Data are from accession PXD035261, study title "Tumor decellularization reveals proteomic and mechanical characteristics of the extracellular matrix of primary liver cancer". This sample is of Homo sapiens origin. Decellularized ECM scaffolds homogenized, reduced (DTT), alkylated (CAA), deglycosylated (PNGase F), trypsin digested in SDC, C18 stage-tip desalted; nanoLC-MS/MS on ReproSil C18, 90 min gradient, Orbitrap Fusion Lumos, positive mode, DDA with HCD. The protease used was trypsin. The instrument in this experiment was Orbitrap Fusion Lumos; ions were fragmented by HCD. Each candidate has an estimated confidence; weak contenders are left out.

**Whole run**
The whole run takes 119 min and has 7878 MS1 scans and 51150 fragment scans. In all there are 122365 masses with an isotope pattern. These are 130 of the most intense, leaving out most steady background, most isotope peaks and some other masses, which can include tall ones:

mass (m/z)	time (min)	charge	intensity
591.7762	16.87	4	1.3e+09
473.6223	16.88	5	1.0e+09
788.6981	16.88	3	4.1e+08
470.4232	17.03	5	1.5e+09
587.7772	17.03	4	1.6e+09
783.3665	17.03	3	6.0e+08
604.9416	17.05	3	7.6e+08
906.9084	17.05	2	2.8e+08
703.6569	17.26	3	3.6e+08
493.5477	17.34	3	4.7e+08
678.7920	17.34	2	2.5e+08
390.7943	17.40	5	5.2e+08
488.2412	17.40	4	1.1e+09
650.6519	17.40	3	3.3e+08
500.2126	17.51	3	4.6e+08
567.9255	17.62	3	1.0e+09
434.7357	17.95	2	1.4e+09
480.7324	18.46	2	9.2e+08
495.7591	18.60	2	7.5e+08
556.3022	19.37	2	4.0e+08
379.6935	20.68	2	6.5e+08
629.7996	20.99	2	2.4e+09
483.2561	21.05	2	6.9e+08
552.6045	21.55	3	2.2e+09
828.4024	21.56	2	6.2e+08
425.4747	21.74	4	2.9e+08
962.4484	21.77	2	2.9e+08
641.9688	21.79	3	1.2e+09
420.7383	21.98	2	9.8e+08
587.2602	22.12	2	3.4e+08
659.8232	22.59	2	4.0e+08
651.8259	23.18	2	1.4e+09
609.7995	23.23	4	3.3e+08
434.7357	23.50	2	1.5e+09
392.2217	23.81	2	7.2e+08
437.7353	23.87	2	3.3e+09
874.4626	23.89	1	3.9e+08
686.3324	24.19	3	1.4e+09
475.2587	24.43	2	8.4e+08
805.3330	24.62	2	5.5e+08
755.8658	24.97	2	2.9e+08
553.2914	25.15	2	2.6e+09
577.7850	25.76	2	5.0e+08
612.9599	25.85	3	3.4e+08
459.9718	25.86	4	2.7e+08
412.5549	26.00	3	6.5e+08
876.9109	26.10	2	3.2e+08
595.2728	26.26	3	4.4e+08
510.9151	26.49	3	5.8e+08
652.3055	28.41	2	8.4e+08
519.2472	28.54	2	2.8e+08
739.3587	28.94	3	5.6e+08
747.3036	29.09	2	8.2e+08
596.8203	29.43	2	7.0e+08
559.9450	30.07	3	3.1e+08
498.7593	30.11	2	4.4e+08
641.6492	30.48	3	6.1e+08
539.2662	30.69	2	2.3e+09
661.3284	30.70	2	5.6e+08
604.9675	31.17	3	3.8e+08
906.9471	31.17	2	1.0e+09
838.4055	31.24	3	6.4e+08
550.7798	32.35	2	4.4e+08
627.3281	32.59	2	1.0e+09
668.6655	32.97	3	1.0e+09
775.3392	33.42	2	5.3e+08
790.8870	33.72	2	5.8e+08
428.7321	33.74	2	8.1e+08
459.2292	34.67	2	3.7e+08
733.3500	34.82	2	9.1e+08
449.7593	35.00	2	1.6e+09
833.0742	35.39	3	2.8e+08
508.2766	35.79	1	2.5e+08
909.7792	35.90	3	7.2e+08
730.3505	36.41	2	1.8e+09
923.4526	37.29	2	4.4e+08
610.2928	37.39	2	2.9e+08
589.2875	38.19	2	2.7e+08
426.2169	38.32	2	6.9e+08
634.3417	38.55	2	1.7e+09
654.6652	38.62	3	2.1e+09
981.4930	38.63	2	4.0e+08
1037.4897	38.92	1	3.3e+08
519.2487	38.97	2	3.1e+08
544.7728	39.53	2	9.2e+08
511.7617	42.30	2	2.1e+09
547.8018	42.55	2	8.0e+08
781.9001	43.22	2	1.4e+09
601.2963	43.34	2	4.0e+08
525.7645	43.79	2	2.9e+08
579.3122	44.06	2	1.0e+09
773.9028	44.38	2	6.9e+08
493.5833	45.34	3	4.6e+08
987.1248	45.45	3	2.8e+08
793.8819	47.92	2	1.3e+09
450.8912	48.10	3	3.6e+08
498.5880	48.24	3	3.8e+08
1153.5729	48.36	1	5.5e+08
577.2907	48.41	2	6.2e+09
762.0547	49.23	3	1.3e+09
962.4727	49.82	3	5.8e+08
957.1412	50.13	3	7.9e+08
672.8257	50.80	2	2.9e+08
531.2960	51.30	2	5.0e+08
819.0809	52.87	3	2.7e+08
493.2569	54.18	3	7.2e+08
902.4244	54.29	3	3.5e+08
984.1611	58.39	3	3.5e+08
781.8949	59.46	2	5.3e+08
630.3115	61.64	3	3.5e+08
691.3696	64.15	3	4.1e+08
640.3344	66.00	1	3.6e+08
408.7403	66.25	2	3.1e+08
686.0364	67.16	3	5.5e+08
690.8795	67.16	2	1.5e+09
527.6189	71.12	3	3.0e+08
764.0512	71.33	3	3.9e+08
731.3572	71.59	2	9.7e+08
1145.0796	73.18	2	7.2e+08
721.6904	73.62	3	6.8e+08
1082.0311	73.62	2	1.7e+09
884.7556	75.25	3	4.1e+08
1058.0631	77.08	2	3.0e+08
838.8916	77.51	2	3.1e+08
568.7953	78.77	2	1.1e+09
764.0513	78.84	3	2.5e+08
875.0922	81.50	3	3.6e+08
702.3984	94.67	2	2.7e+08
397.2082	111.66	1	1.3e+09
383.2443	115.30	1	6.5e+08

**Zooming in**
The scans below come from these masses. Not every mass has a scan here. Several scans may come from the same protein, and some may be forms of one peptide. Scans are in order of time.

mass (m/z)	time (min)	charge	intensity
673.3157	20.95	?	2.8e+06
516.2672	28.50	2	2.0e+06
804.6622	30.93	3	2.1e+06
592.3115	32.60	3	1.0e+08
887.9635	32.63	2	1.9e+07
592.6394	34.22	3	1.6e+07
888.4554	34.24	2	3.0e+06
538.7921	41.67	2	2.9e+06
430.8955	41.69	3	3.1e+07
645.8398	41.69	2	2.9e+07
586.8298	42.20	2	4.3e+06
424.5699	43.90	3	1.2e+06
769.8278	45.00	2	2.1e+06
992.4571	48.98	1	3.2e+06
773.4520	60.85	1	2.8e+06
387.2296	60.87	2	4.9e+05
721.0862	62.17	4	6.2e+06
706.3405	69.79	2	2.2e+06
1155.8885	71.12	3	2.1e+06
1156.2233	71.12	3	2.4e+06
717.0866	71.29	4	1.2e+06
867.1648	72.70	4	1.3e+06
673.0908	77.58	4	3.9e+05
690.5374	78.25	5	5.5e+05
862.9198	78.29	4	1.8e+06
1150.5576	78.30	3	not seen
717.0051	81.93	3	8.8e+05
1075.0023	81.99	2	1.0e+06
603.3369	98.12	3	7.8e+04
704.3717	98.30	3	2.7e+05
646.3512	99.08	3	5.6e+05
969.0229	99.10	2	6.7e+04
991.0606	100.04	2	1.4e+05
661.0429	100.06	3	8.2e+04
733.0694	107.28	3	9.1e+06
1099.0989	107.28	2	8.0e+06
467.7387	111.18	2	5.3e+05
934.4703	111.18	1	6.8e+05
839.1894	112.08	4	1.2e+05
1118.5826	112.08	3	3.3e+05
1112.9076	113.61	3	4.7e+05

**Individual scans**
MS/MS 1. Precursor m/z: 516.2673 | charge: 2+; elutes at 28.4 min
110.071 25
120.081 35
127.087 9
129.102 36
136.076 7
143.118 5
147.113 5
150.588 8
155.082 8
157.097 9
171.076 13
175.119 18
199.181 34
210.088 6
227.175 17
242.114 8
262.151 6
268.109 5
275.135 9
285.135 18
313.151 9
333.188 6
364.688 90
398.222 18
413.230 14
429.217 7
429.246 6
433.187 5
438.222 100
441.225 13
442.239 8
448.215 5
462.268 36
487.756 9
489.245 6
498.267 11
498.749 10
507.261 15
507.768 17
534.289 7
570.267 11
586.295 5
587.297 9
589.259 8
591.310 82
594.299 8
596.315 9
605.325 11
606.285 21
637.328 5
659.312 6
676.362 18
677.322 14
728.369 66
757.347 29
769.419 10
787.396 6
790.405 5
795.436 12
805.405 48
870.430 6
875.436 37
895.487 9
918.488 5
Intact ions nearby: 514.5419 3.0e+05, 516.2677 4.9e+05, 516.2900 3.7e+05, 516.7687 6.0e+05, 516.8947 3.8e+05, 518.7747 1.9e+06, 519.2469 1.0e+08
Potential peptides: {"GVFHQ(deam)TVSR": "almost certain"}
Peak identities:
110.07 H immonium
120.08 F immonium
129.10 a2
157.10 b2
175.12 y1
262.15 y2
285.14 int. FH
364.69 y6++
413.23 a4
438.22 y7++
441.23 b4
462.27 y4
487.76 y8++
507.26 precursor-H2O++
570.27 b5
591.31 y5
728.37 y6
875.44 y7

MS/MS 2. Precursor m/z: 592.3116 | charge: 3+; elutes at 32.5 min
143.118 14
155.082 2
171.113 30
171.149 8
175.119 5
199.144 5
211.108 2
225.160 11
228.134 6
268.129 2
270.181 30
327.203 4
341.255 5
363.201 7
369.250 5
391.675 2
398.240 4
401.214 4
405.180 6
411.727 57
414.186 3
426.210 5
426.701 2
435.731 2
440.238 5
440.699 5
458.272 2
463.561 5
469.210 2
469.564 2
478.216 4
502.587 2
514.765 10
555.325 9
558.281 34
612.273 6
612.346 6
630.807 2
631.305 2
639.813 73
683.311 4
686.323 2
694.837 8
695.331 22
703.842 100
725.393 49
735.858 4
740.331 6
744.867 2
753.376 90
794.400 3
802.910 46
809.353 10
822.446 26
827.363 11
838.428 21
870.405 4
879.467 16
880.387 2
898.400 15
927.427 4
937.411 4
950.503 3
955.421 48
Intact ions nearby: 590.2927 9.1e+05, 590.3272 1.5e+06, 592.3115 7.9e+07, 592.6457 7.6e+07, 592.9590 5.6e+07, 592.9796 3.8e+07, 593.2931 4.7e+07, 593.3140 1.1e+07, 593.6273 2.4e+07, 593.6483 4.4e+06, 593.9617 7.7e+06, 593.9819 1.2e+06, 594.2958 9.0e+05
Potential peptides: {"VAVVQYSGTGQQRPER": "almost certain"}
Peak identities:
143.12 a2
171.11 b2
171.15 int. VV-CO
175.12 y1
199.14 int. VV
228.13 int. VQ
270.18 b3
327.20 int. VVQ
341.26 a4
369.25 b4
398.24 int. AVVQ
401.21 y3
435.73 y7++
502.59 y13+++
514.77 y9++
558.28 y10++
630.81 y11-H2O++
631.31 y11-NH3++
639.81 y11++
694.84 y12-H2O++
695.33 y12-NH3++
703.84 y12++
744.87 y13-NH3++
753.38 y13++
794.40 y14-NH3++
802.91 y14++
838.43 y15++

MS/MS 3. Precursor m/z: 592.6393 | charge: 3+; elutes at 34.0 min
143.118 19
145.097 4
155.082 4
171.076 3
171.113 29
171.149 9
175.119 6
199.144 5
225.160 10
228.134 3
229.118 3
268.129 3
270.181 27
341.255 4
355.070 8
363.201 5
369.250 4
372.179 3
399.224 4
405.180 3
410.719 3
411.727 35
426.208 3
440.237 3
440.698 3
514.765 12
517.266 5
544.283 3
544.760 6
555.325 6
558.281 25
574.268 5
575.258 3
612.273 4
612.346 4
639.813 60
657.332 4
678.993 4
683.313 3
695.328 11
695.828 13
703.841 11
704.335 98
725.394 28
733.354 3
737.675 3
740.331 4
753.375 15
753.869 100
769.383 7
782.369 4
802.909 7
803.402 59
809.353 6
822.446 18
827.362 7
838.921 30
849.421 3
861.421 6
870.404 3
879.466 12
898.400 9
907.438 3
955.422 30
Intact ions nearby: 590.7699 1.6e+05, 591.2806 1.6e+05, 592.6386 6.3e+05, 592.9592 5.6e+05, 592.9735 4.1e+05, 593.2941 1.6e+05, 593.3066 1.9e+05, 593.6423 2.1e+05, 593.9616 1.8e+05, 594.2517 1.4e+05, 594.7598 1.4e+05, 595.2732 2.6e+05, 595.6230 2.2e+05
Relative to scan 2, the neutral mass is about 0.98 Da heavier. Shared peaks include scan 2's b2, b3, b4, y1, y9++, y10++ and y11++. Shifted by that mass, divided by the ion's charge: scan 2's y12++ to 704.34, y13++ to 753.87, y14++ to 803.40, y15++ to 838.92.
Potential peptides: {"VAVVQ(deam)YSGTGQQRPER": "almost certain"}
Peak identities:
143.12 a2
171.11 b2
171.15 int. VV-CO
175.12 y1
199.14 int. VV
229.12 int. VQ(deam)
270.18 b3
341.26 a4
369.25 b4
399.22 int. AVVQ(deam)
514.77 y9++
558.28 y10++
639.81 y11++
695.33 y12-H2O++
695.83 y12-NH3++
704.34 y12++
753.87 y13++
803.40 y14++
838.92 y15++

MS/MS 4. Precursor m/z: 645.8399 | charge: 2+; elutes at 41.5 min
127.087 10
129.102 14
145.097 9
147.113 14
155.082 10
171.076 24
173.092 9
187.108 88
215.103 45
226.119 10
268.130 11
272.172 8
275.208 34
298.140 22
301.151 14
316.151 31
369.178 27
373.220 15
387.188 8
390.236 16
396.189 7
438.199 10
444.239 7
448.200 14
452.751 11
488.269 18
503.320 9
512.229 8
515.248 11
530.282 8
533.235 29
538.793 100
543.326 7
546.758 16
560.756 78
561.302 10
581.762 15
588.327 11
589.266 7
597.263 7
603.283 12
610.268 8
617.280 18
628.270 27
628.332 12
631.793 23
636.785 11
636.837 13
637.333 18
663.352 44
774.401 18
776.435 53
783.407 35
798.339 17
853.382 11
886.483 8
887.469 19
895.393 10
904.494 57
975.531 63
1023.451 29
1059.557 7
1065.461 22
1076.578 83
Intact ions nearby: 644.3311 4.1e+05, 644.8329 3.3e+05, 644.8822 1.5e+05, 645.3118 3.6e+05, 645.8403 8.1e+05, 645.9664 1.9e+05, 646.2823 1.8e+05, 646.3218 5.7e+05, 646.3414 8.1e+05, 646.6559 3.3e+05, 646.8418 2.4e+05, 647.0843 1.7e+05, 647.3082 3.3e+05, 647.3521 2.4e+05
Potential peptides: {"N(deam)VTAQIC(cam)IDKK": "almost certain"}
Peak identities:
129.10 y1-H2O
145.10 int. TA-CO
147.11 y1
155.08 int. TA-H2O
173.09 int. TA
187.11 a2
215.10 b2
275.21 y2
298.14 b3-H2O
301.15 int. TAQ
316.15 b3
369.18 b4-H2O
387.19 b4
390.24 y3
444.24 y7-NH3++
452.75 y7++
488.27 y8++
503.32 y4
515.25 b5
530.28 y9-NH3++
538.79 y9++
588.33 y10++
628.33 b6
636.84 precursor-H2O++
637.33 precursor-NH3++
663.35 y5
776.44 y6
886.48 y7-H2O
887.47 y7-NH3
904.49 y7
975.53 y8
1059.56 y9-NH3
1076.58 y9

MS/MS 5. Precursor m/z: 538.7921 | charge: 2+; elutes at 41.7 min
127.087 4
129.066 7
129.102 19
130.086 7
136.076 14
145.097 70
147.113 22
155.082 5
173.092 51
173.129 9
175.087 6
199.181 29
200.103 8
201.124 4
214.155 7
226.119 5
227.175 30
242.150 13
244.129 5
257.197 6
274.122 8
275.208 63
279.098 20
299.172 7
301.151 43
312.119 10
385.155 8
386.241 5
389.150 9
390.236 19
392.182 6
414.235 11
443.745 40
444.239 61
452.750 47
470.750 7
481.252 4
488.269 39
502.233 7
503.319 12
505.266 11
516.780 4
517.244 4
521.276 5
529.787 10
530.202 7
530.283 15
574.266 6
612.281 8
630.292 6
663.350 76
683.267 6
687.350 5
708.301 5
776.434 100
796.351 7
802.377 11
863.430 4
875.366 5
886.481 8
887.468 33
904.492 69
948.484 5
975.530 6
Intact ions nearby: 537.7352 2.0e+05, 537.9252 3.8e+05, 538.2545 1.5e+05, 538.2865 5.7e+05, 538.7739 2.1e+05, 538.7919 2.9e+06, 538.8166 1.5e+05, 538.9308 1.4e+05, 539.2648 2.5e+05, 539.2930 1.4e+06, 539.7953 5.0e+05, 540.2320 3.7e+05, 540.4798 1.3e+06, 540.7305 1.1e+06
Against scan 4, this peptide measures about 214.10 Da lighter. The two peak together, so the shorter may have broken off the longer in the ion source. Recurring here: scan 4's y3, y4, y5, y6, y7, y7++, y8 and y8++. Shifted by that mass: scan 4's b4 to 173.09 (b2 here), b5 to 301.15 (b3 here), b6 to 414.24 (b4 here).
Potential peptides: {"TAQIC(cam)IDKK": "almost certain"}
Peak identities:
129.10 y1-H2O
130.09 y1-NH3
145.10 a2
147.11 y1
155.08 b2-H2O
173.09 b2
200.10 int. AQ
214.16 int. QI-CO
242.15 int. QI
244.13 int. DK
257.20 y2-H2O
274.12 int. IC(cam)
275.21 y2
301.15 b3
386.24 a4
389.15 int. C(cam)ID
390.24 y3
414.24 b4
443.75 y7-H2O++
444.24 y7-NH3++
452.75 y7++
488.27 y8++
502.23 int. IC(cam)ID
503.32 y4
517.24 int. C(cam)IDK
529.79 precursor-H2O++
530.28 precursor-NH3++
574.27 b5
663.35 y5
687.35 b6
776.43 y6
802.38 b7
886.48 y7-H2O
887.47 y7-NH3
904.49 y7
975.53 y8

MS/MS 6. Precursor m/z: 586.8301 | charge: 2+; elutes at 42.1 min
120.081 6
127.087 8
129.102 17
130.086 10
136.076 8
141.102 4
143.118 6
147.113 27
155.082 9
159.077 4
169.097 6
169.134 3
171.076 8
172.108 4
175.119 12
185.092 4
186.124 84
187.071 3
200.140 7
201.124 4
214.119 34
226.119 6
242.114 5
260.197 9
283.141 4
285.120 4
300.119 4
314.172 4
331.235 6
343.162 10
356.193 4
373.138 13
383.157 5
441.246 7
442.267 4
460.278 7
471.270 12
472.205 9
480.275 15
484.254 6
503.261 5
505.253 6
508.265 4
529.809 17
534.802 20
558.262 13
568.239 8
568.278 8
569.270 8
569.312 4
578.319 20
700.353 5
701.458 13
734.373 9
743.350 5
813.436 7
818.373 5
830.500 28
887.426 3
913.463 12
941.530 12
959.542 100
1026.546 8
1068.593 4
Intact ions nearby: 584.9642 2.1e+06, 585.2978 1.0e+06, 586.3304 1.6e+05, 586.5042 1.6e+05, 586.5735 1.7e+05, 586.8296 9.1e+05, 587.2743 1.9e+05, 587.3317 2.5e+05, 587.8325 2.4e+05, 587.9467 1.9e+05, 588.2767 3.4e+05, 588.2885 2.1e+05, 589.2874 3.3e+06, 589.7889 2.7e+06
Potential peptides: {"NVQ(deam)ELKEAIK": "almost certain"}
Peak identities:
129.10 y1-H2O
130.09 y1-NH3
147.11 y1
186.12 a2
214.12 b2
260.20 y2
314.17 int. EAI
331.24 y3
343.16 b3
442.27 y4-H2O
460.28 y4
471.27 y8-H2O++
472.21 b4
480.28 y8++
529.81 y9++
578.32 precursor-NH3++
701.46 y6
830.50 y7
913.46 b8
941.53 y8-H2O
959.54 y8
1026.55 b9

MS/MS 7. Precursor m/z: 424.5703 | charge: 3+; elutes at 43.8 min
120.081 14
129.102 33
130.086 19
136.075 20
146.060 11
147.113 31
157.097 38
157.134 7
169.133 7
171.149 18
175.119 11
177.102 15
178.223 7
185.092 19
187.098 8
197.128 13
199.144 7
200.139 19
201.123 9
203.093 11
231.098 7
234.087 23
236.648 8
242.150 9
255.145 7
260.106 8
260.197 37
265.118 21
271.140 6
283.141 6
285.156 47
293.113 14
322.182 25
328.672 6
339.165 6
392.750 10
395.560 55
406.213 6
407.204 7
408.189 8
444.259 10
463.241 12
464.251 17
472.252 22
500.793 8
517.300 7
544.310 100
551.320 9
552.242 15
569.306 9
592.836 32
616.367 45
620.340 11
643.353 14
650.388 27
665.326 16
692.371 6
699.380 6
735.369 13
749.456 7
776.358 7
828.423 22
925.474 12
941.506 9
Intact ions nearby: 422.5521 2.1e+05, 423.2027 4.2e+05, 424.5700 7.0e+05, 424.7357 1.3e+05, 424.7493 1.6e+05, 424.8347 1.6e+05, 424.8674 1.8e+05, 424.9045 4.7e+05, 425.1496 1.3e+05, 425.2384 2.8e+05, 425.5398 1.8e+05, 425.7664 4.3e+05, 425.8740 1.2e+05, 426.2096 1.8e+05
Potential peptides: {"SPSIRN(deam)VQELK": "almost certain"}
Peak identities:
129.10 y1-H2O
130.09 y1-NH3
147.11 y1
157.10 a2
185.09 b2
260.20 y2
328.67 b6++
395.56 y10+++
472.25 int. SIRN(deam)
500.79 y8++
517.30 y4
544.31 y9++
569.31 int. PSIRN(deam)
592.84 y10++
616.37 y5

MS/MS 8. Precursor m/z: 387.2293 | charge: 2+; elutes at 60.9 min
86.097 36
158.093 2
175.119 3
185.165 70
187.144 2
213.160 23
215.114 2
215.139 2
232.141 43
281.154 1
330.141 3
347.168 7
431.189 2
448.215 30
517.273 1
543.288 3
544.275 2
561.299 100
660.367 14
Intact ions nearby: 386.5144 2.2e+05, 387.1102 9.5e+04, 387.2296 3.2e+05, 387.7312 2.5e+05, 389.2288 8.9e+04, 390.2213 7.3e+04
Potential peptides: {"LVITDGR": "almost certain"}
Peak identities:
86.10 L/I immonium
158.09 y1-NH3
175.12 y1
185.17 a2
187.14 int. IT-CO
213.16 b2
215.11 y2-NH3
215.14 int. IT
232.14 y2
281.15 y5++
330.14 y3-NH3
347.17 y3
431.19 y4-NH3
448.22 y4
543.29 y5-H2O
544.28 y5-NH3
561.30 y5
660.37 y6

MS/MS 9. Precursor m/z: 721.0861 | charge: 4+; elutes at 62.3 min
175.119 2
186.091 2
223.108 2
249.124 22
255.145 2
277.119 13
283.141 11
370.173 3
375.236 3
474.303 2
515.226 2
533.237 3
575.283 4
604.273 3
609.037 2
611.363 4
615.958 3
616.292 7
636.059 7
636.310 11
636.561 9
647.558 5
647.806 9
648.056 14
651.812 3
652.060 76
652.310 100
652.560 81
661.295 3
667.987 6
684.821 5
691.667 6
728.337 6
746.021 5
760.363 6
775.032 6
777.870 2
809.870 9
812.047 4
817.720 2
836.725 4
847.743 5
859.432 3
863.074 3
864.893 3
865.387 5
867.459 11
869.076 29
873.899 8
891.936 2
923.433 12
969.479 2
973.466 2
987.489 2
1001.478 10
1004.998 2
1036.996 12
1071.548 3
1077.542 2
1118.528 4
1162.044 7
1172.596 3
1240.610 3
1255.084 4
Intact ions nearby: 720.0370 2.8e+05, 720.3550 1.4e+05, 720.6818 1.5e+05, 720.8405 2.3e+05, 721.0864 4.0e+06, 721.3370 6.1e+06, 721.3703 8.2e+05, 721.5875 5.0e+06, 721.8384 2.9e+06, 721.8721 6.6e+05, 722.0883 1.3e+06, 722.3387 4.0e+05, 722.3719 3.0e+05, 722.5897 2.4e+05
Potential peptides: {"FEPGQSYAGVVQYSHSQM(ox)Q(deam)EHVSLR": "about even", "FEPGQSYAGVVQYSHSQ(deam)M(ox)QEHVSLR": "about even"}
Localization is not certain.
Peak identities (best match):
175.12 y1
249.12 a2
277.12 b2
283.14 int. PGQ
370.17 int. PGQS
375.24 y3
474.30 y4
533.24 int. PGQSY
604.27 int. PGQSYA
611.36 y5
615.96 y15+++
616.29 y10++
652.06 y23++++
652.31 y23++++ iso1
652.56 y23++++ iso2
667.99 y17+++
684.82 y11++
691.67 y18+++
728.34 y12++
746.02 y19+++
775.03 y20+++
777.87 y13-CH4SO++
809.87 y13++
817.72 y21+++
836.73 y22+++
864.89 y14-H2O++
865.39 b23+++
869.08 y23+++
873.90 y14++
923.43 y15++
969.48 y17-CH4SO++
1001.48 y17++
1005.00 y18-CH4SO++
1037.00 y18++
1118.53 y19++
1162.04 y20++

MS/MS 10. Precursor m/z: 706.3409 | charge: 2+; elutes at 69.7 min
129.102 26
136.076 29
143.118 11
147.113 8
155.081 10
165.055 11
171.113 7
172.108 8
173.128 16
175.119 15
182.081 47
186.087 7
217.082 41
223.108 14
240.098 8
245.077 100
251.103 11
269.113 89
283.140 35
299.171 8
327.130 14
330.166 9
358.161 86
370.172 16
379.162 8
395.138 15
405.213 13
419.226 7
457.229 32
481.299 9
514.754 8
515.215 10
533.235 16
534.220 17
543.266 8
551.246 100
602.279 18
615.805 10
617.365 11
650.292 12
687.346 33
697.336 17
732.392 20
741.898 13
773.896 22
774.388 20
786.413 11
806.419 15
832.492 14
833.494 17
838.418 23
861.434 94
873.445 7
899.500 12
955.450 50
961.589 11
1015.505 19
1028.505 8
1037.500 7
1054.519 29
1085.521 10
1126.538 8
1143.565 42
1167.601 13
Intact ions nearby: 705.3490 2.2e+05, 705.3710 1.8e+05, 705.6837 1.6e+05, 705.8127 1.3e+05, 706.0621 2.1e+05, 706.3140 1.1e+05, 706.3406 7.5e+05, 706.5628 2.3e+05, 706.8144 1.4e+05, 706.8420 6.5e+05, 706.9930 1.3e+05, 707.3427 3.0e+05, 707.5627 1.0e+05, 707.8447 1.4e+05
Potential peptides: {"DELVKFEPGQSY": "almost certain"}
Peak identities:
136.08 Y immonium
155.08 int. PG
182.08 y1
186.09 int. GQ
217.08 a2
245.08 b2
251.10 y2-H2O
269.11 y2
283.14 int. PGQ
330.17 a3
358.16 b3
370.17 int. PGQS
379.16 y3-H2O
405.21 int. KFE
457.23 b4
533.24 y5-H2O
534.22 y5-NH3
551.25 y5
615.81 b11++
697.34 precursor-H2O++
732.39 b6
861.43 b7
955.45 y8
1015.51 b9
1037.50 y9-NH3
1054.52 y9
1126.54 b10-NH3
1143.57 b10
1167.60 y10

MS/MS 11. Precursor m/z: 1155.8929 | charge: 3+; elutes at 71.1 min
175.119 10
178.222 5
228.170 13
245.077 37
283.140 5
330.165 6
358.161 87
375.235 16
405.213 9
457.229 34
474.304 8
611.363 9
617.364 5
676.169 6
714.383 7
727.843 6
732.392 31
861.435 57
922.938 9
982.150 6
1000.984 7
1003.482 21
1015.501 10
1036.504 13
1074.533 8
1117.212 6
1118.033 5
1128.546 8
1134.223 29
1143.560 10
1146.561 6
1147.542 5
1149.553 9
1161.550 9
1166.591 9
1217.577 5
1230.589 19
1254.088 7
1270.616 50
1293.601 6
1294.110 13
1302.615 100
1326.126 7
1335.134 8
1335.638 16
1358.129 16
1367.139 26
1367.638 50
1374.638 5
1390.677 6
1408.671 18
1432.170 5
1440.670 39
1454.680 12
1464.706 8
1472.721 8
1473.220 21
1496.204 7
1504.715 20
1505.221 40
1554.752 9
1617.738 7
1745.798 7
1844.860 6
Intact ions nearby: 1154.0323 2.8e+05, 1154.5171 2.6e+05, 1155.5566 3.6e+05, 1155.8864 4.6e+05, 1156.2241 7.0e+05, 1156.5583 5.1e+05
Potential peptides: {"DELVKFEPGQSYAGVVQYSHSQM(ox)QEHVSLR with an M+1 precursor": "almost certain"}
Peak identities:
175.12 y1
228.17 int. VK
245.08 b2
283.14 int. PGQ
330.17 a3
358.16 b3
375.24 y3
405.21 int. KFE
457.23 b4
474.30 y4
611.36 y5
714.38 b6-H2O
727.84 y12++
732.39 b6
861.44 b7
922.94 y15++
1000.98 y17++
1015.50 b9
1036.50 y18++
1117.21 y29+++
1118.03 b20++
1134.22 precursor-CH4SO+++
1143.56 b10
1149.55 precursor-H2O+++
1161.55 b21++
1166.59 y10-CH4SO
1230.59 b11
1254.09 y22++
1270.62 y23-CH4SO++
1293.60 y23-H2O++
1294.11 y23-NH3++
1302.62 y23++
1335.13 y24-CH4SO++
1335.64 y24-CH4SO++ iso1
1358.13 y24-H2O++
1367.14 y24++
1367.64 y11
1390.68 y12-CH4SO
1408.67 y25-CH4SO++
1432.17 y25-NH3++
1440.67 y25++
1454.68 y12
1464.71 b13
1472.72 y26-CH4SO++
1473.22 y26-CH4SO++ iso1
1504.72 y26++
1505.22 y26++ iso1
1617.74 y13
1745.80 y14
1844.86 y15

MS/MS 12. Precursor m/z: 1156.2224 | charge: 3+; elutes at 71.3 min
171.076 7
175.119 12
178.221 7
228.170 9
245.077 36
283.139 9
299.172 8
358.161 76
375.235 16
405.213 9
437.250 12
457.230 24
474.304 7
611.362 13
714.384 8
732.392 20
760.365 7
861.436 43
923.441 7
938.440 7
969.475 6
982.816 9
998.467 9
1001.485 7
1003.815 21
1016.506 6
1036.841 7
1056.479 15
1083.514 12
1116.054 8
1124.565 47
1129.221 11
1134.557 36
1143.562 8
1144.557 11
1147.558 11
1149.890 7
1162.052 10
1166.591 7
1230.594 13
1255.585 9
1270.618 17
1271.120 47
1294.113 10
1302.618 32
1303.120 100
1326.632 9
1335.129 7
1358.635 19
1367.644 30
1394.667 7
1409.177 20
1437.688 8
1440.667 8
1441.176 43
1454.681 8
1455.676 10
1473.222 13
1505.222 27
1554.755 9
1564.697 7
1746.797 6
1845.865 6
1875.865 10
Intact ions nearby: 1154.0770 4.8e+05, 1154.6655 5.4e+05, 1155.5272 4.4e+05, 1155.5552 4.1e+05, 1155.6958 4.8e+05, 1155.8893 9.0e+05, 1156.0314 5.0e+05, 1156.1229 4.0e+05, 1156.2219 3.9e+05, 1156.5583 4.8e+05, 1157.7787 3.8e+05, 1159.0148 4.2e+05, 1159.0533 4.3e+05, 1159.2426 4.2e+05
Potential peptides: {"DELVKFEPGQSYAGVVQ(deam)YSHSQM(ox)QEHVSLR with an M+1 precursor": "more likely than not", "DELVKFEPGQSYAGVVQYSHSQ(deam)M(ox)QEHVSLR with an M+1 precursor": "less likely", "DELVKFEPGQ(deam)SYAGVVQYSHSQM(ox)QEHVSLR with an M+1 precursor": "less likely"}
Peak identities (best match):
175.12 y1
228.17 int. VK
245.08 b2
283.14 int. PGQ
358.16 b3
375.24 y3
405.21 int. KFE
437.25 int. HVSL
457.23 b4
474.30 y4
611.36 y5
714.38 b6-H2O
732.39 b6
861.44 b7
923.44 y15++
969.48 y17-CH4SO++
998.47 b9-NH3
1001.49 y17++
1036.84 y27+++
1134.56 precursor-CH4SO+++
1143.56 b10
1144.56 b10 iso1
1149.89 precursor-H2O+++
1162.05 b21++
1166.59 y10-CH4SO
1230.59 b11
1294.11 y23-H2O++
1303.12 y23++
1358.64 y24-H2O++
1367.64 y11
1441.18 y25++
1454.68 y12
1455.68 y12 iso1
1473.22 y26-CH4SO++
1505.22 y26++
1554.76 y27++
1746.80 y14
1845.87 y15

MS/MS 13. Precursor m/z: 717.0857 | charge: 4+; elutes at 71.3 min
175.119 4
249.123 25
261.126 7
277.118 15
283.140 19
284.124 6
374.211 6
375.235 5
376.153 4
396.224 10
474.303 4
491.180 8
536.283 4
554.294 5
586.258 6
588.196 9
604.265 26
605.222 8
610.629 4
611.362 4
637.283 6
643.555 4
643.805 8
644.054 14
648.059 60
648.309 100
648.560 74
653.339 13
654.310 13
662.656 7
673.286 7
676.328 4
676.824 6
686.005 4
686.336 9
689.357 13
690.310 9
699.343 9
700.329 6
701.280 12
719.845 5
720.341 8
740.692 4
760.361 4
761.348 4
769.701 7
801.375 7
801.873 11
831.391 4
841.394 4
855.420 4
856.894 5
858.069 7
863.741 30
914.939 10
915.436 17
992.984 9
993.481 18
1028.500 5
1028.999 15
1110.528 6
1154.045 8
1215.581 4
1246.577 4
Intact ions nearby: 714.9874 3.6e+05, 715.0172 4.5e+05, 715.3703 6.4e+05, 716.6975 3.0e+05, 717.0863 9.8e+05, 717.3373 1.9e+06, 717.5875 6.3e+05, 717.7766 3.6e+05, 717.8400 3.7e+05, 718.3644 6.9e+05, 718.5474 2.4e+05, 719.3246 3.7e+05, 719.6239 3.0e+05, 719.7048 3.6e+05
Potential peptides: {"FEPGQSYAGVVQYSHSQMQ(deam)EHVSLR": "about even", "FEPGQSYAGVVQYSHSQ(deam)MQEHVSLR": "about even"}
Localization is not certain.
Peak identities (best match):
175.12 y1
249.12 a2
277.12 b2
283.14 int. PGQ
284.12 int. EPG
375.24 y3
474.30 y4
610.63 y15+++
611.36 y5
648.06 y23++++
648.31 y23++++ iso1
648.56 y23++++ iso2
662.66 y17+++
676.82 y11++
686.34 y18+++
720.34 y12++
740.69 y19+++
769.70 y20+++
801.87 y13++
831.39 y22+++
856.89 y14-H2O++
863.74 y23+++
915.44 y15++
993.48 y17++
1029.00 y18++
1110.53 y19++
1154.05 y20++
1215.58 y10
1246.58 y22++

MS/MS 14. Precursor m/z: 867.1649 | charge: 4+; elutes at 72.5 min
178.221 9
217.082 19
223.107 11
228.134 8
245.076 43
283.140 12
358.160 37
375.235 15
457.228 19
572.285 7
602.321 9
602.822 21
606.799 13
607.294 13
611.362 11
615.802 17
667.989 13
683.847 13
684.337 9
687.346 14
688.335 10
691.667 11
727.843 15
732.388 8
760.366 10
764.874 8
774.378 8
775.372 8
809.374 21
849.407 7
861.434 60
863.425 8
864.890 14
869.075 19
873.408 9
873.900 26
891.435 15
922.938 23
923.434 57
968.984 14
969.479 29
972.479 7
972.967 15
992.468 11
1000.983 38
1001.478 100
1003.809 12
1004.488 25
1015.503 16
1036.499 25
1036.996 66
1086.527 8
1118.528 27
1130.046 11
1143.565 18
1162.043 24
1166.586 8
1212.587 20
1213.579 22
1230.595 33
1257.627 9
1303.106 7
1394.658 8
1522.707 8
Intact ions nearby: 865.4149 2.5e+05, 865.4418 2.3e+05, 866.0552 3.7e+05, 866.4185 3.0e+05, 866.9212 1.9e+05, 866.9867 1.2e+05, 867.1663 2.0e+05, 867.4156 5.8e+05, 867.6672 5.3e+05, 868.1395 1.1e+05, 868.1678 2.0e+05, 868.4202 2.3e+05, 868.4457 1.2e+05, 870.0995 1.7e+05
Compared with scan 10, this peptide measures about 2053.96 Da heavier. The peaks in common include that scan's b2, b3, b4, b6, b7, b9, b10 and b11++.
Potential peptides: {"DELVKFEPGQSYAGVVQ(deam)YSHSQM(ox)QEHVSLR": "more likely than not", "DELVKFEPGQ(deam)SYAGVVQYSHSQM(ox)QEHVSLR": "less likely"}
Localization is not certain.
Peak identities (best match):
217.08 a2
228.13 int. AGV
245.08 b2
283.14 int. PGQ
358.16 b3
375.24 y3
457.23 b4
572.29 b10++
606.80 b11-H2O++
607.29 b11-NH3++
611.36 y5
615.80 b11++
667.99 y17+++
688.34 b12-H2O++
691.67 y18+++
727.84 y12++
732.39 b6
809.37 y13++
861.43 b7
864.89 y14-H2O++
869.08 y23+++
873.90 y14++
891.44 y15-CH4SO++
923.43 y15++
969.48 y17-CH4SO++
972.97 y16++
992.47 y17-H2O++
1001.48 y17++
1003.81 y26+++
1015.50 b9
1037.00 y18++
1118.53 b20++
1143.57 b10
1162.04 b21++
1166.59 y10-CH4SO
1212.59 b11-H2O
1213.58 b11-NH3
1230.60 b11
1303.11 y23++

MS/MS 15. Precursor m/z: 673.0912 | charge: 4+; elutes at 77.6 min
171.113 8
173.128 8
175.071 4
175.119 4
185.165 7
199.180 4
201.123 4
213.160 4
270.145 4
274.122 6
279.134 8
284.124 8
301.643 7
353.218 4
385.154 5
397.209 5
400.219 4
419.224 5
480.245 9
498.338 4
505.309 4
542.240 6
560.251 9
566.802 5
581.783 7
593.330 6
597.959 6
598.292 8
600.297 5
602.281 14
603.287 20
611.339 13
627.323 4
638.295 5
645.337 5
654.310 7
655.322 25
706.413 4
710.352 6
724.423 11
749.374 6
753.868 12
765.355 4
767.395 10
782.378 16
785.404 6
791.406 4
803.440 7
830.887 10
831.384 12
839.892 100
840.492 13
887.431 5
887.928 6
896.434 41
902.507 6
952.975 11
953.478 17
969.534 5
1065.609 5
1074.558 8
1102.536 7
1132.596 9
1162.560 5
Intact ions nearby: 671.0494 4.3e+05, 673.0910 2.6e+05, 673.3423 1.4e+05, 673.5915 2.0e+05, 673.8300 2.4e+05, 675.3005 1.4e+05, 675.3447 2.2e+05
Potential peptides: {"SSPADITILLDGSASVGSHNFDTTKR": "highly likely"}
Peak identities:
175.07 b2
175.12 y1
284.12 int. PAD
397.21 int. PADI
505.31 y4
581.78 y10++
597.96 y17+++
598.29 y17+++ iso1
611.34 int. PADITI
654.31 b7-H2O
710.35 y13++
753.87 y14++
782.38 y15++
785.40 b8
830.89 y16-H2O++
831.38 y16-NH3++
839.89 y16++
887.43 y17-H2O++
887.93 y17-NH3++
896.43 y17++
952.98 y18++
953.48 y18++ iso1
1162.56 y10

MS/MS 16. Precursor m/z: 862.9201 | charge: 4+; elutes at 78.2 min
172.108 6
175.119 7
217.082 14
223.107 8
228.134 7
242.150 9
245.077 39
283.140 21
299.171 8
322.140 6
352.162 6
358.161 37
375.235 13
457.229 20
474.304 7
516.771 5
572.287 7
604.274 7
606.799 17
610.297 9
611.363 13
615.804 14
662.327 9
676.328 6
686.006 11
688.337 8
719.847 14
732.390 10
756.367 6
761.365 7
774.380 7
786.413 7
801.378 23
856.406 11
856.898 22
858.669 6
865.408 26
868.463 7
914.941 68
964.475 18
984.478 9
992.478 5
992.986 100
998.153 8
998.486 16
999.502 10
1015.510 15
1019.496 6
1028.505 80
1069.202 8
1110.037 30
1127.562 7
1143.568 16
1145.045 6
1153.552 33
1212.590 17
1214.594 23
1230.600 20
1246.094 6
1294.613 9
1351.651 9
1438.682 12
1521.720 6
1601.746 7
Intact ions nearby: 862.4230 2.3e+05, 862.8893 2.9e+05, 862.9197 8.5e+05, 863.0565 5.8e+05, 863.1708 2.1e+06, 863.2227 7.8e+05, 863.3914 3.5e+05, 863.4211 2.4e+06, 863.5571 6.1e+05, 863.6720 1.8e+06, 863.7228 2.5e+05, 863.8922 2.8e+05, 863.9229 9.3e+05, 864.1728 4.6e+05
Compared with scan 10, the neutral mass is about 2036.98 Da heavier. Shared peaks include that scan's b2, b3, b4, b6, b9, b10 and b11++.
Potential peptides: {"DELVKFEPGQSYAGVVQYSHSQMQEHVSLR": "almost certain"}
Peak identities:
175.12 y1
217.08 a2
228.13 int. VQ
245.08 b2
283.14 int. PGQ
322.14 int. SYA
358.16 b3
375.24 y3
457.23 b4
474.30 y4
572.29 b10++
604.27 int. PGQSYA
606.80 b11-H2O++
610.30 y15+++
611.36 y5
615.80 b11++
662.33 y17+++
676.33 y11++
686.01 y18+++
688.34 b12-H2O++
719.85 y12++
732.39 b6
761.37 b14++
801.38 y13++
856.41 y14-H2O++
856.90 y14-NH3++
858.67 precursor-NH3++++
865.41 y14++
868.46 y7
914.94 y15++
964.48 y16++
984.48 y17-NH3++
992.99 y17++
998.15 y26+++
998.49 b9-NH3
999.50 y8
1015.51 b9
1019.50 y18-H2O++
1028.51 y18++
1110.04 y19++
1127.56 y9
1143.57 b10
1145.05 y20-NH3++
1153.55 y20++
1212.59 b11-H2O
1214.59 y10
1230.60 b11
1246.09 y22++
1294.61 y23++
1351.65 y11
1438.68 y12
1521.72 b14
1601.75 y13

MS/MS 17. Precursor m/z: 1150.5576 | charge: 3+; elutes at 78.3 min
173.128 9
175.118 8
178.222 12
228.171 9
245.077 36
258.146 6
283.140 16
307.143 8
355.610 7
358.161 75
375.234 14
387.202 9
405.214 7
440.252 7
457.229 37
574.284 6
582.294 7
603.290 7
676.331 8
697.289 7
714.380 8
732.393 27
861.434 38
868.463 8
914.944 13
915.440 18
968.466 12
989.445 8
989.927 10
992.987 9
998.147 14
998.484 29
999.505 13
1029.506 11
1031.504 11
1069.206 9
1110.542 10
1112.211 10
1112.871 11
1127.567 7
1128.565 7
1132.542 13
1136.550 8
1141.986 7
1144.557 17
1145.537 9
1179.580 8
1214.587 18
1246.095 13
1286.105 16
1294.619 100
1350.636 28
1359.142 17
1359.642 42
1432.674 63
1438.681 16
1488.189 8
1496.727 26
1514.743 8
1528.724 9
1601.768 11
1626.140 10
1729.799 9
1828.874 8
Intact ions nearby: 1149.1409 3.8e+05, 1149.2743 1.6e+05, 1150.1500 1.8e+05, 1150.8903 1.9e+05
Potential peptides: {"DELVKFEPGQSYAGVVQYSHSQMQEHVSLR with an M+1 precursor": "almost certain"}
Peak identities:
175.12 y1
228.17 int. VK
245.08 b2
283.14 int. PGQ
358.16 b3
375.23 y3
387.20 int. KFE-H2O
405.21 int. KFE
457.23 b4
676.33 y11++
714.38 b6-H2O
732.39 b6
861.43 b7
868.46 y7
914.94 y15++
915.44 y15++ iso1
992.99 y17++
998.48 b9-NH3
999.51 y8
1110.54 y9-NH3
1127.57 y9
1128.57 y9 iso1
1144.56 precursor-NH3+++
1214.59 y10
1246.10 y22++
1286.11 y23-NH3++
1294.62 y23++
1350.64 y24-NH3++
1359.14 y24++
1359.64 y24++ iso1
1432.67 y25++
1438.68 y12
1488.19 b26++
1496.73 y26++
1528.72 b27-H2O++
1729.80 y14
1828.87 y15

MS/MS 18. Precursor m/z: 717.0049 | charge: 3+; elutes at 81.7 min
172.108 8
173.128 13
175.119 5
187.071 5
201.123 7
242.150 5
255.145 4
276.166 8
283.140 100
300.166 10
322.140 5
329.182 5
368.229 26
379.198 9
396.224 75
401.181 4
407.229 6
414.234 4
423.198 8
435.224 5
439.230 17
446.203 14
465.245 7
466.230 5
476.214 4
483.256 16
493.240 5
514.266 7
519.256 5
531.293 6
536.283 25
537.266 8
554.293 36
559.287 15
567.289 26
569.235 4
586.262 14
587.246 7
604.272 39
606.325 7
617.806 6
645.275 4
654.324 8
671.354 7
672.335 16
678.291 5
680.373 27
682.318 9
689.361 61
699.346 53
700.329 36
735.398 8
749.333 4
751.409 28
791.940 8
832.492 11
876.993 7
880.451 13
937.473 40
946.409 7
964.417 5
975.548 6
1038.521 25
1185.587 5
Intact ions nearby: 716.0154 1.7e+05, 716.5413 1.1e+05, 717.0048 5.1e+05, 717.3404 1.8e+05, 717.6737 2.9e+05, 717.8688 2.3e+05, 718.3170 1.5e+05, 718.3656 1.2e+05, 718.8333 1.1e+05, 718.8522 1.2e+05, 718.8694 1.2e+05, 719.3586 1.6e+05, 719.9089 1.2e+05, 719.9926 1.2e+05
Potential peptides: {"SLQW(ox)M(ox)AGGTFTGEALQYTR": "highly likely"}
Peak identities:
173.13 a2
175.12 y1
201.12 b2
276.17 y2
329.18 b3
439.23 y3
567.29 y4
672.34 y12++
678.29 b5
680.37 y5
749.33 b6
751.41 y6
880.45 y7
937.47 y8
946.41 b9-H2O
964.42 b9
1038.52 y9
1185.59 y10

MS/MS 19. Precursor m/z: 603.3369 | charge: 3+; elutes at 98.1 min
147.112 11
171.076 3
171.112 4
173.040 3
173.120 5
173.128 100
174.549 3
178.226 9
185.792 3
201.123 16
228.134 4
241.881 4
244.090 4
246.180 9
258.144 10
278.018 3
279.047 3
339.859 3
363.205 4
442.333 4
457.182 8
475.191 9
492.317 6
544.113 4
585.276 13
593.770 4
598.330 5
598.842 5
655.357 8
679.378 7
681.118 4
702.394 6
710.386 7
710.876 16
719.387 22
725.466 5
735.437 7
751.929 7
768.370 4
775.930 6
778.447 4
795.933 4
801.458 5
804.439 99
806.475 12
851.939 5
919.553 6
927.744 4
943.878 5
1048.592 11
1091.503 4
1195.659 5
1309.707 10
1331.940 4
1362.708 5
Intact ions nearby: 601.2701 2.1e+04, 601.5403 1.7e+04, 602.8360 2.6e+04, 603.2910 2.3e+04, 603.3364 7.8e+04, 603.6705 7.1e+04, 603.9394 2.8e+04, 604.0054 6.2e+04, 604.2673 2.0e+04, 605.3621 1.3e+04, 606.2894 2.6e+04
Potential peptides: {"SIGLQNFEIAKDFVVK": "almost certain"}
Peak identities:
147.11 y1
171.11 int. IG
173.13 y3++
201.12 b2
246.18 y2
258.14 b3
492.32 y4
655.36 y11++
710.39 y12-H2O++
710.88 y12-NH3++
719.39 y12++
735.44 y6
775.93 y13++
795.93 y14-NH3++
804.44 y14++
806.48 y7
919.55 y8
1048.59 y9
1195.66 y10
1309.71 y11

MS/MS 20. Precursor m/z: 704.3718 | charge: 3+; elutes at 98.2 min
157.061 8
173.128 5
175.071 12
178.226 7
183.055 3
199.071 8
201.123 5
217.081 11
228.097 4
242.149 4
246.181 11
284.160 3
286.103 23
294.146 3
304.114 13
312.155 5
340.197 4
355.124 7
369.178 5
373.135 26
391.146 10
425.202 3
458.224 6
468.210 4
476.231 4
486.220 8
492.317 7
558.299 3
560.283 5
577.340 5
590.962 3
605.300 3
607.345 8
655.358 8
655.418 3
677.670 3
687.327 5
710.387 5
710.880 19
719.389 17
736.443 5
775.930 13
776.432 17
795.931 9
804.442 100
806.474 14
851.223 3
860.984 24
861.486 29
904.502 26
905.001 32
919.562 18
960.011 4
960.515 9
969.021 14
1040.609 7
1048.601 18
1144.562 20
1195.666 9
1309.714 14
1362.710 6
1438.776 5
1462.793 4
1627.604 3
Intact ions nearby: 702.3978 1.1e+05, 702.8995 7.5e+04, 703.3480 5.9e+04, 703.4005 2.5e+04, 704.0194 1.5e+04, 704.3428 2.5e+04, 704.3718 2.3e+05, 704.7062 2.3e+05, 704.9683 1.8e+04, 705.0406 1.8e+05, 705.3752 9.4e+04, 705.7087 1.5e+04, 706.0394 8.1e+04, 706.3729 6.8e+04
Relative to scan 19, the neutral mass is about 303.10 Da heavier. Recurring here: that scan's y8, y9, y10, y11, y11++, y12++, y13++ and y14++.
Potential peptides: {"SSESIGLQNFEIAKDFVVK": "almost certain"}
Peak identities:
157.06 b2-H2O
173.13 y3++
175.07 b2
199.07 int. SE-H2O
201.12 int. SI
217.08 int. SE
242.15 int. LQ
246.18 y2
286.10 b3-H2O
304.11 b3
373.14 b4-H2O
391.15 b4
486.22 b5-H2O
492.32 y4
607.35 y5
655.36 y11++
710.39 y12-H2O++
710.88 y12-NH3++
719.39 y12++
775.93 y13++
776.43 y13++ iso1
795.93 y14-NH3++
804.44 y14++
806.47 y7
860.98 y15++
861.49 y15++ iso1
904.50 y16++
905.00 y16++ iso1
919.56 y8
960.01 y17-H2O++
960.52 y17-NH3++
969.02 y17++
1048.60 y9
1195.67 y10
1309.71 y11

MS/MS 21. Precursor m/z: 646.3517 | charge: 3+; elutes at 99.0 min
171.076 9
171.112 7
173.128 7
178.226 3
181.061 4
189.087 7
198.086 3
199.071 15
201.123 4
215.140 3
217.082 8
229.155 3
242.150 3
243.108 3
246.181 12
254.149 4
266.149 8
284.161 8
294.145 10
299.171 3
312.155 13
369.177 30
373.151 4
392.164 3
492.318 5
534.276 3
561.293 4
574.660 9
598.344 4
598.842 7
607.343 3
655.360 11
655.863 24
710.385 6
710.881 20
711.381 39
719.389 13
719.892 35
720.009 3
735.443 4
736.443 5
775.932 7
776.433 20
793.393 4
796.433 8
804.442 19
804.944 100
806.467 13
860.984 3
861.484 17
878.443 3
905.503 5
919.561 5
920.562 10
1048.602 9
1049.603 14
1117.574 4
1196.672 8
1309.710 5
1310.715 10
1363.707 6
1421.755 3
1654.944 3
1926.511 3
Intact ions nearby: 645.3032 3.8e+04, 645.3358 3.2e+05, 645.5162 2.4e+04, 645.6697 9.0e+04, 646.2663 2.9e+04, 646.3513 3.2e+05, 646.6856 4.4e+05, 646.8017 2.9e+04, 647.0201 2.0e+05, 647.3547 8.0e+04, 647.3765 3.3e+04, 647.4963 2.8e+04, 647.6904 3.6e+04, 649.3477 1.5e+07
Relative to scan 19, this peptide measures about 129.04 Da heavier. Shared peaks include scan 19's y6, y8, y9, y11, y11++, y12++, y13++ and y14++.
Potential peptides: {"ESIGLQNFEIAKDFVVK": "almost certain"}
Peak identities:
173.13 y3++
189.09 a2
199.07 b2-H2O
217.08 b2
229.16 y2-NH3
246.18 y2
299.17 int. GLQ
312.16 b3-H2O
369.18 b4-H2O
492.32 y4
598.34 y10++
607.34 y5
655.36 y11++
710.39 y12-H2O++
710.88 y12-NH3++
719.39 y12++
735.44 y6
775.93 y13++
804.44 y14++
860.98 y15++
919.56 y8
1048.60 y9
1309.71 y11

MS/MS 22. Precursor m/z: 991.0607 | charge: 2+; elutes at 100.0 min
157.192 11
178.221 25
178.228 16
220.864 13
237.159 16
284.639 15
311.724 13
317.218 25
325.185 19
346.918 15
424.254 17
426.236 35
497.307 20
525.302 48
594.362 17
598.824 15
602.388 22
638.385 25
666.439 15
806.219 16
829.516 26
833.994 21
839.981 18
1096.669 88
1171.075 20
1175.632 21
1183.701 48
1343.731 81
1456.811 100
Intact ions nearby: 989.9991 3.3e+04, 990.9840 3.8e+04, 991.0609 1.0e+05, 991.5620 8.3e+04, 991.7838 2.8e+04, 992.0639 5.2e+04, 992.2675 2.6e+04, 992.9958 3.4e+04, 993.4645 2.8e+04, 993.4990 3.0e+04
Potential peptides: {"TPLNVLC(cam)SPGIQVVSVGIK": "highly likely"}
Peak identities:
317.22 y3
325.19 int. PLN
424.25 int. PLNV
426.24 b4
497.31 a5
525.30 b5
594.36 int. PGIQVV
602.39 y6
638.39 b6
829.52 y8
1096.67 y11
1183.70 y12
1343.73 y13
1456.81 y14

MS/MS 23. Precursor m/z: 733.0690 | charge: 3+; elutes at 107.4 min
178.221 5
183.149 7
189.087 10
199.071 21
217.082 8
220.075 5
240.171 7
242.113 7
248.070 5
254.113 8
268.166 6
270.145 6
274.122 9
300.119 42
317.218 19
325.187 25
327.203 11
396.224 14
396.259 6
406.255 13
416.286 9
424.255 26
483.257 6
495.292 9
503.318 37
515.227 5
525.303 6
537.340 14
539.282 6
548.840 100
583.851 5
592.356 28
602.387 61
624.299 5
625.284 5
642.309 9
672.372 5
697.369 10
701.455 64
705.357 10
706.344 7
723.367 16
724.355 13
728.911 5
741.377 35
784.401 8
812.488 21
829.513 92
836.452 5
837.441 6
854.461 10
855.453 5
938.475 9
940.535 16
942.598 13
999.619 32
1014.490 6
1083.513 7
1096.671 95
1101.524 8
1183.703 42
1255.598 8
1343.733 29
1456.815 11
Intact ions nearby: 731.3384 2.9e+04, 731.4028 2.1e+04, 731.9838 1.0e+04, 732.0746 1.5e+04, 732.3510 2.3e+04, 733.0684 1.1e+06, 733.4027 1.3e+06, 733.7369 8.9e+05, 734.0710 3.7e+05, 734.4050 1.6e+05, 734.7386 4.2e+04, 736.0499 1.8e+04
Compared with scan 22, the neutral mass is about 216.08 Da heavier. Recurring here: that scan's y3, y6, y8, y11, y12, y13 and y14. Moved by the same mass: scan 22's b4 to 642.31 (b6 here), b5 to 741.38 (b7 here), b6 to 854.46 (b8 here).
Potential peptides: {"DTTPLNVLC(cam)SPGIQVVSVGIK": "almost certain"}
Peak identities:
189.09 a2
199.07 b2-H2O
217.08 b2
220.08 int. C(cam)S-CO
242.11 int. SPG
248.07 int. C(cam)S
268.17 int. PGI
274.12 int. LC(cam)
300.12 b3-H2O
317.22 y3
325.19 int. PLN
327.20 int. LNV
396.22 int. PGIQ
406.26 y8-H2O++
416.29 y4
424.26 int. PLNV
495.29 int. PGIQV
503.32 y5
537.34 int. PLNVL
548.84 y11++
592.36 y12++
602.39 y6
624.30 b6-H2O
625.28 b6-NH3
642.31 b6
672.37 y13++
697.37 int. PLNVLC(cam)
701.46 y7
723.37 b7-H2O
724.36 b7-NH3
728.91 y14++
741.38 b7
812.49 y8-NH3
829.51 y8
836.45 b8-H2O
837.44 b8-NH3
854.46 b8
940.54 y18++
942.60 y9
999.62 y10
1014.49 b9
1083.51 b10-H2O
1096.67 y11
1101.52 b10
1183.70 y12
1255.60 b12
1343.73 y13
1456.82 y14

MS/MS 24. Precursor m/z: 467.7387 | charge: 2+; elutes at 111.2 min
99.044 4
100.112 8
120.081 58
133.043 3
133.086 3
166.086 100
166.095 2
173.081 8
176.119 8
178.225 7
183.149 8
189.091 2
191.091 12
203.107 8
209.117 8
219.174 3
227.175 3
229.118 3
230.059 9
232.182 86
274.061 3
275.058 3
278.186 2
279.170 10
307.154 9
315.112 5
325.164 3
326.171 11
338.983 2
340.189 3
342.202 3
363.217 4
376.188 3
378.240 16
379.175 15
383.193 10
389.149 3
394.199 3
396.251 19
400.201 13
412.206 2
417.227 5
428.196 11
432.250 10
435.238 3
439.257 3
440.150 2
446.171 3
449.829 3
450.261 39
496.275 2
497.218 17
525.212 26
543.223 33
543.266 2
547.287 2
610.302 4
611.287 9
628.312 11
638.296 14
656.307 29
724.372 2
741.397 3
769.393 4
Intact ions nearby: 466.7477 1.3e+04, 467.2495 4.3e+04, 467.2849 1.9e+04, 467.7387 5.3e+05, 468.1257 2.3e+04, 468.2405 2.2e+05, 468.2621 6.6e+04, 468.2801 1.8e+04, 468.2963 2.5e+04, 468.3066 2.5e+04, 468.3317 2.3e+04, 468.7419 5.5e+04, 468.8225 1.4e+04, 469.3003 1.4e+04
Potential peptides: {"C(cam)GPIDLLF": "highly likely"}
Peak identities:
120.08 F immonium
133.04 a1
166.09 y1
227.18 int. LL
229.12 int. ID
279.17 y2
315.11 b3
326.17 int. PID
342.20 int. IDL
383.19 int. GPID
400.20 a4
428.20 b4
439.26 int. PIDL
525.21 b5-H2O
543.22 b5
628.31 a6
638.30 b6-H2O
656.31 b6
741.40 a7
769.39 b7

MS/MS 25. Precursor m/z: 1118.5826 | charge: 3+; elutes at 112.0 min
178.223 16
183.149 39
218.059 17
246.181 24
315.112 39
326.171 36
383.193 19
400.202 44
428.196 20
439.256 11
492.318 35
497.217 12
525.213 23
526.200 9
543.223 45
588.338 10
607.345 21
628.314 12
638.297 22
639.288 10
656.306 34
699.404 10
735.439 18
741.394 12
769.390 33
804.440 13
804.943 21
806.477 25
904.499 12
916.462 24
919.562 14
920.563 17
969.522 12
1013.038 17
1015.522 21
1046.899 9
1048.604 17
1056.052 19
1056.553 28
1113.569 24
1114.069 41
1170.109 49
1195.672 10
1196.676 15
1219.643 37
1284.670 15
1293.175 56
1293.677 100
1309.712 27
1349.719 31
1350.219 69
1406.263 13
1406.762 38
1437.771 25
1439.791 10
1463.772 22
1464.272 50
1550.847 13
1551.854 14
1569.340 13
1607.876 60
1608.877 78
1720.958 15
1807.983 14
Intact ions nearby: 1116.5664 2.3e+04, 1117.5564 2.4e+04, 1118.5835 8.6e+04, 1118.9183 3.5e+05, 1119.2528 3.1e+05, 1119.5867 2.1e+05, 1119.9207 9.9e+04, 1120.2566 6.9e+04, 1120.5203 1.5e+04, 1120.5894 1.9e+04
Against scan 20, the neutral mass is about 1242.63 Da heavier. Recurring here: scan 20's y5, y7, y8, y9, y10, y11, y14++ and y16++.
Potential peptides: {"C(cam)GPIDLLFVLDSSESIGLQNFEIAKDFVVK": "almost certain"}
Peak identities:
218.06 b2
246.18 y2
315.11 b3
326.17 int. PID
383.19 int. GPID
400.20 a4
428.20 b4
439.26 int. PIDL
492.32 y4
525.21 b5-H2O
543.22 b5
607.35 y5
628.31 a6
638.30 b6-H2O
656.31 b6
699.40 int. PIDLLF
735.44 y6
741.39 a7
769.39 b7
804.44 y14++
804.94 y14++ iso1
806.48 y7
904.50 y16++
916.46 b8
919.56 y8
1015.52 b9
1048.60 y9
1056.05 y19++
1056.55 y19++ iso1
1113.57 y20++
1114.07 y20++ iso1
1170.11 y21++
1195.67 y10
1196.68 y10 iso1
1219.64 y22++
1284.67 y23-NH3++
1293.18 y23++
1293.68 y23++ iso1
1309.71 y11
1349.72 y24++
1350.22 y24++ iso1
1406.26 y25++
1406.76 y25++ iso1
1437.77 y12
1463.77 y26++
1464.27 y26++ iso1
1550.85 y13
1551.85 y13 iso1
1607.88 y14
1608.88 y14 iso1
1720.96 y15
1807.98 y16

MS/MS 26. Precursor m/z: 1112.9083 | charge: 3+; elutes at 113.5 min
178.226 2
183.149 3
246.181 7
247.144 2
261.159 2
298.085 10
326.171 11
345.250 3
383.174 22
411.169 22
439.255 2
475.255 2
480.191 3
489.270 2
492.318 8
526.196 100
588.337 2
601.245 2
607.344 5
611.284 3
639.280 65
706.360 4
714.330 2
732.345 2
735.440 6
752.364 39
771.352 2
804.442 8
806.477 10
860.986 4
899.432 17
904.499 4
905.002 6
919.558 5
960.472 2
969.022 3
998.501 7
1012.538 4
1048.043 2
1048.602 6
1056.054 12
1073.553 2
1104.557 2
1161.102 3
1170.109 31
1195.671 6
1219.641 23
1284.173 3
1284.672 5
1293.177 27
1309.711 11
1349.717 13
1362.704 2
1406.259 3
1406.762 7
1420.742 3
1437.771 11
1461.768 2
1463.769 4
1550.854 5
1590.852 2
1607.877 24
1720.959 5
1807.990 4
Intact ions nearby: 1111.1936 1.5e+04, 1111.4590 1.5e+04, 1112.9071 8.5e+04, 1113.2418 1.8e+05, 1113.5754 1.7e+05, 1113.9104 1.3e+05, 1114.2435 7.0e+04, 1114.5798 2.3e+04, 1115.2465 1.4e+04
Relative to scan 25, the neutral mass is about 17.02 Da lighter. Shared peaks include that scan's y16++, y19++, y21++, y22++, y23++, y24++, y25++ and y26++. Moved by the same mass: scan 25's b3 to 298.09, b4 to 411.17, b5 to 526.20, b6 to 639.28, b7 to 752.36.
Potential peptides: {"C(pyrocam)GPIDLLFVLDSSESIGLQNFEIAKDFVVK": "more likely than not"}
Peak identities:
246.18 y2
247.14 int. FV
261.16 int. LF
298.09 b3
326.17 int. PID
345.25 y3
383.17 a4
411.17 b4
439.26 int. PIDL
475.26 int. FVLD
489.27 int. DLLF
492.32 y4
526.20 b5
607.34 y5
611.28 a6
639.28 b6
735.44 y6
752.36 b7
804.44 y14++
806.48 y7
860.99 y15++
899.43 b8
904.50 y16++
905.00 y16++ iso1
919.56 y8
969.02 y17++
998.50 b9
1012.54 y18++
1048.60 y9
1056.05 y19++
1104.56 y20-H2O++
1161.10 y21-H2O++
1170.11 y21++
1195.67 y10
1219.64 y22++
1284.17 y23-H2O++
1284.67 y23-NH3++
1293.18 y23++
1309.71 y11
1349.72 y24++
1406.26 y25++
1406.76 y25++ iso1
1420.74 y12-NH3
1437.77 y12
1463.77 y26++
1550.85 y13
1590.85 y14-NH3
1607.88 y14
1720.96 y15
1807.99 y16

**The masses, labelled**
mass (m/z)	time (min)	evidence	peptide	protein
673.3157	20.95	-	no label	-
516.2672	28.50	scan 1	GVFHQ(deam)TVSR	COL6A1
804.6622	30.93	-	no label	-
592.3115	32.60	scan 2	VAVVQYSGTGQQRPER	COL6A1
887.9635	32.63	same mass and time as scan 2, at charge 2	VAVVQYSGTGQQRPER	COL6A1
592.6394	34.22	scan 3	VAVVQ(deam)YSGTGQQRPER	COL6A1
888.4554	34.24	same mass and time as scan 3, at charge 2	VAVVQ(deam)YSGTGQQRPER	COL6A1
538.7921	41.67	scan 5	TAQIC(cam)IDKK	COL6A1
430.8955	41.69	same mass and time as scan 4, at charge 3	N(deam)VTAQIC(cam)IDKK	COL6A1
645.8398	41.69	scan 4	N(deam)VTAQIC(cam)IDKK	COL6A1
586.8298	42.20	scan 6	NVQ(deam)ELKEAIK	COL6A1
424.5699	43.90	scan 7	SPSIRN(deam)VQELK	COL6A1
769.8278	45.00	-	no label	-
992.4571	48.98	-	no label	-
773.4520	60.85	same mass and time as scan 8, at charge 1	LVITDGR	COL6A1
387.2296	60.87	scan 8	LVITDGR	COL6A1
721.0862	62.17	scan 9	FEPGQSYAGVVQYSHSQM(ox)Q(deam)EHVSLR (site uncertain)	COL6A1
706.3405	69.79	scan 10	DELVKFEPGQSY	COL6A1
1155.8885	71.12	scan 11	DELVKFEPGQSYAGVVQYSHSQM(ox)QEHVSLR with an M+1 precursor	COL6A1
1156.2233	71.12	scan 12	DELVKFEPGQSYAGVVQ(deam)YSHSQM(ox)QEHVSLR with an M+1 precursor (uncertain)	COL6A1
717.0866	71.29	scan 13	FEPGQSYAGVVQYSHSQMQ(deam)EHVSLR (site uncertain)	COL6A1
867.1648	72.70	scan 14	DELVKFEPGQSYAGVVQ(deam)YSHSQM(ox)QEHVSLR (site uncertain)	COL6A1
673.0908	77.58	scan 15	SSPADITILLDGSASVGSHNFDTTKR	COL6A1
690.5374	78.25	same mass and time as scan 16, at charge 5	DELVKFEPGQSYAGVVQYSHSQMQEHVSLR	COL6A1
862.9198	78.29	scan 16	DELVKFEPGQSYAGVVQYSHSQMQEHVSLR	COL6A1
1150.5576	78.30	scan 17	DELVKFEPGQSYAGVVQYSHSQMQEHVSLR with an M+1 precursor	COL6A1
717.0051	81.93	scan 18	SLQW(ox)M(ox)AGGTFTGEALQYTR	COL6A1
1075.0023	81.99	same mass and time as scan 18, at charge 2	SLQW(ox)M(ox)AGGTFTGEALQYTR	COL6A1
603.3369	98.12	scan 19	SIGLQNFEIAKDFVVK	COL6A1
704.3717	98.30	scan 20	SSESIGLQNFEIAKDFVVK	COL6A1
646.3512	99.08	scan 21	ESIGLQNFEIAKDFVVK	COL6A1
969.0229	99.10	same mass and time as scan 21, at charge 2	ESIGLQNFEIAKDFVVK	COL6A1
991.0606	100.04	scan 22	TPLNVLC(cam)SPGIQVVSVGIK	COL6A1
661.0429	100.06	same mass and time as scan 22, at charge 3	TPLNVLC(cam)SPGIQVVSVGIK	COL6A1
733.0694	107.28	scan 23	DTTPLNVLC(cam)SPGIQVVSVGIK	COL6A1
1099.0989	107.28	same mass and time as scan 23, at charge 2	DTTPLNVLC(cam)SPGIQVVSVGIK	COL6A1
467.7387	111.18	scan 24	C(cam)GPIDLLF	COL6A1
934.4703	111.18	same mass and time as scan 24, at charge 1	C(cam)GPIDLLF	COL6A1
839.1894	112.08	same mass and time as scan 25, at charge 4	C(cam)GPIDLLFVLDSSESIGLQNFEIAKDFVVK	COL6A1
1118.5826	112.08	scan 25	C(cam)GPIDLLFVLDSSESIGLQNFEIAKDFVVK	COL6A1
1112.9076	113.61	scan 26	C(pyrocam)GPIDLLFVLDSSESIGLQNFEIAKDFVVK (uncertain)	COL6A1, if the peptide is right

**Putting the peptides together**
- Scans 1, 2, 3, 4, 5, 6, 7, 8, 9, 10, 11, 12, 13, 14, 15, 16, 17, 18, 19, 20, 21, 22, 23, 24 and 25: 19 peptides of Collagen alpha-1(VI) chain (COL6A1, P12109). These scans cover residues 611-640, 648-711, 725-731, 737-757, 804-814, 825-850, 873-888 and 1015-1023 of its 1028 residues. Scan 26 may belong here too.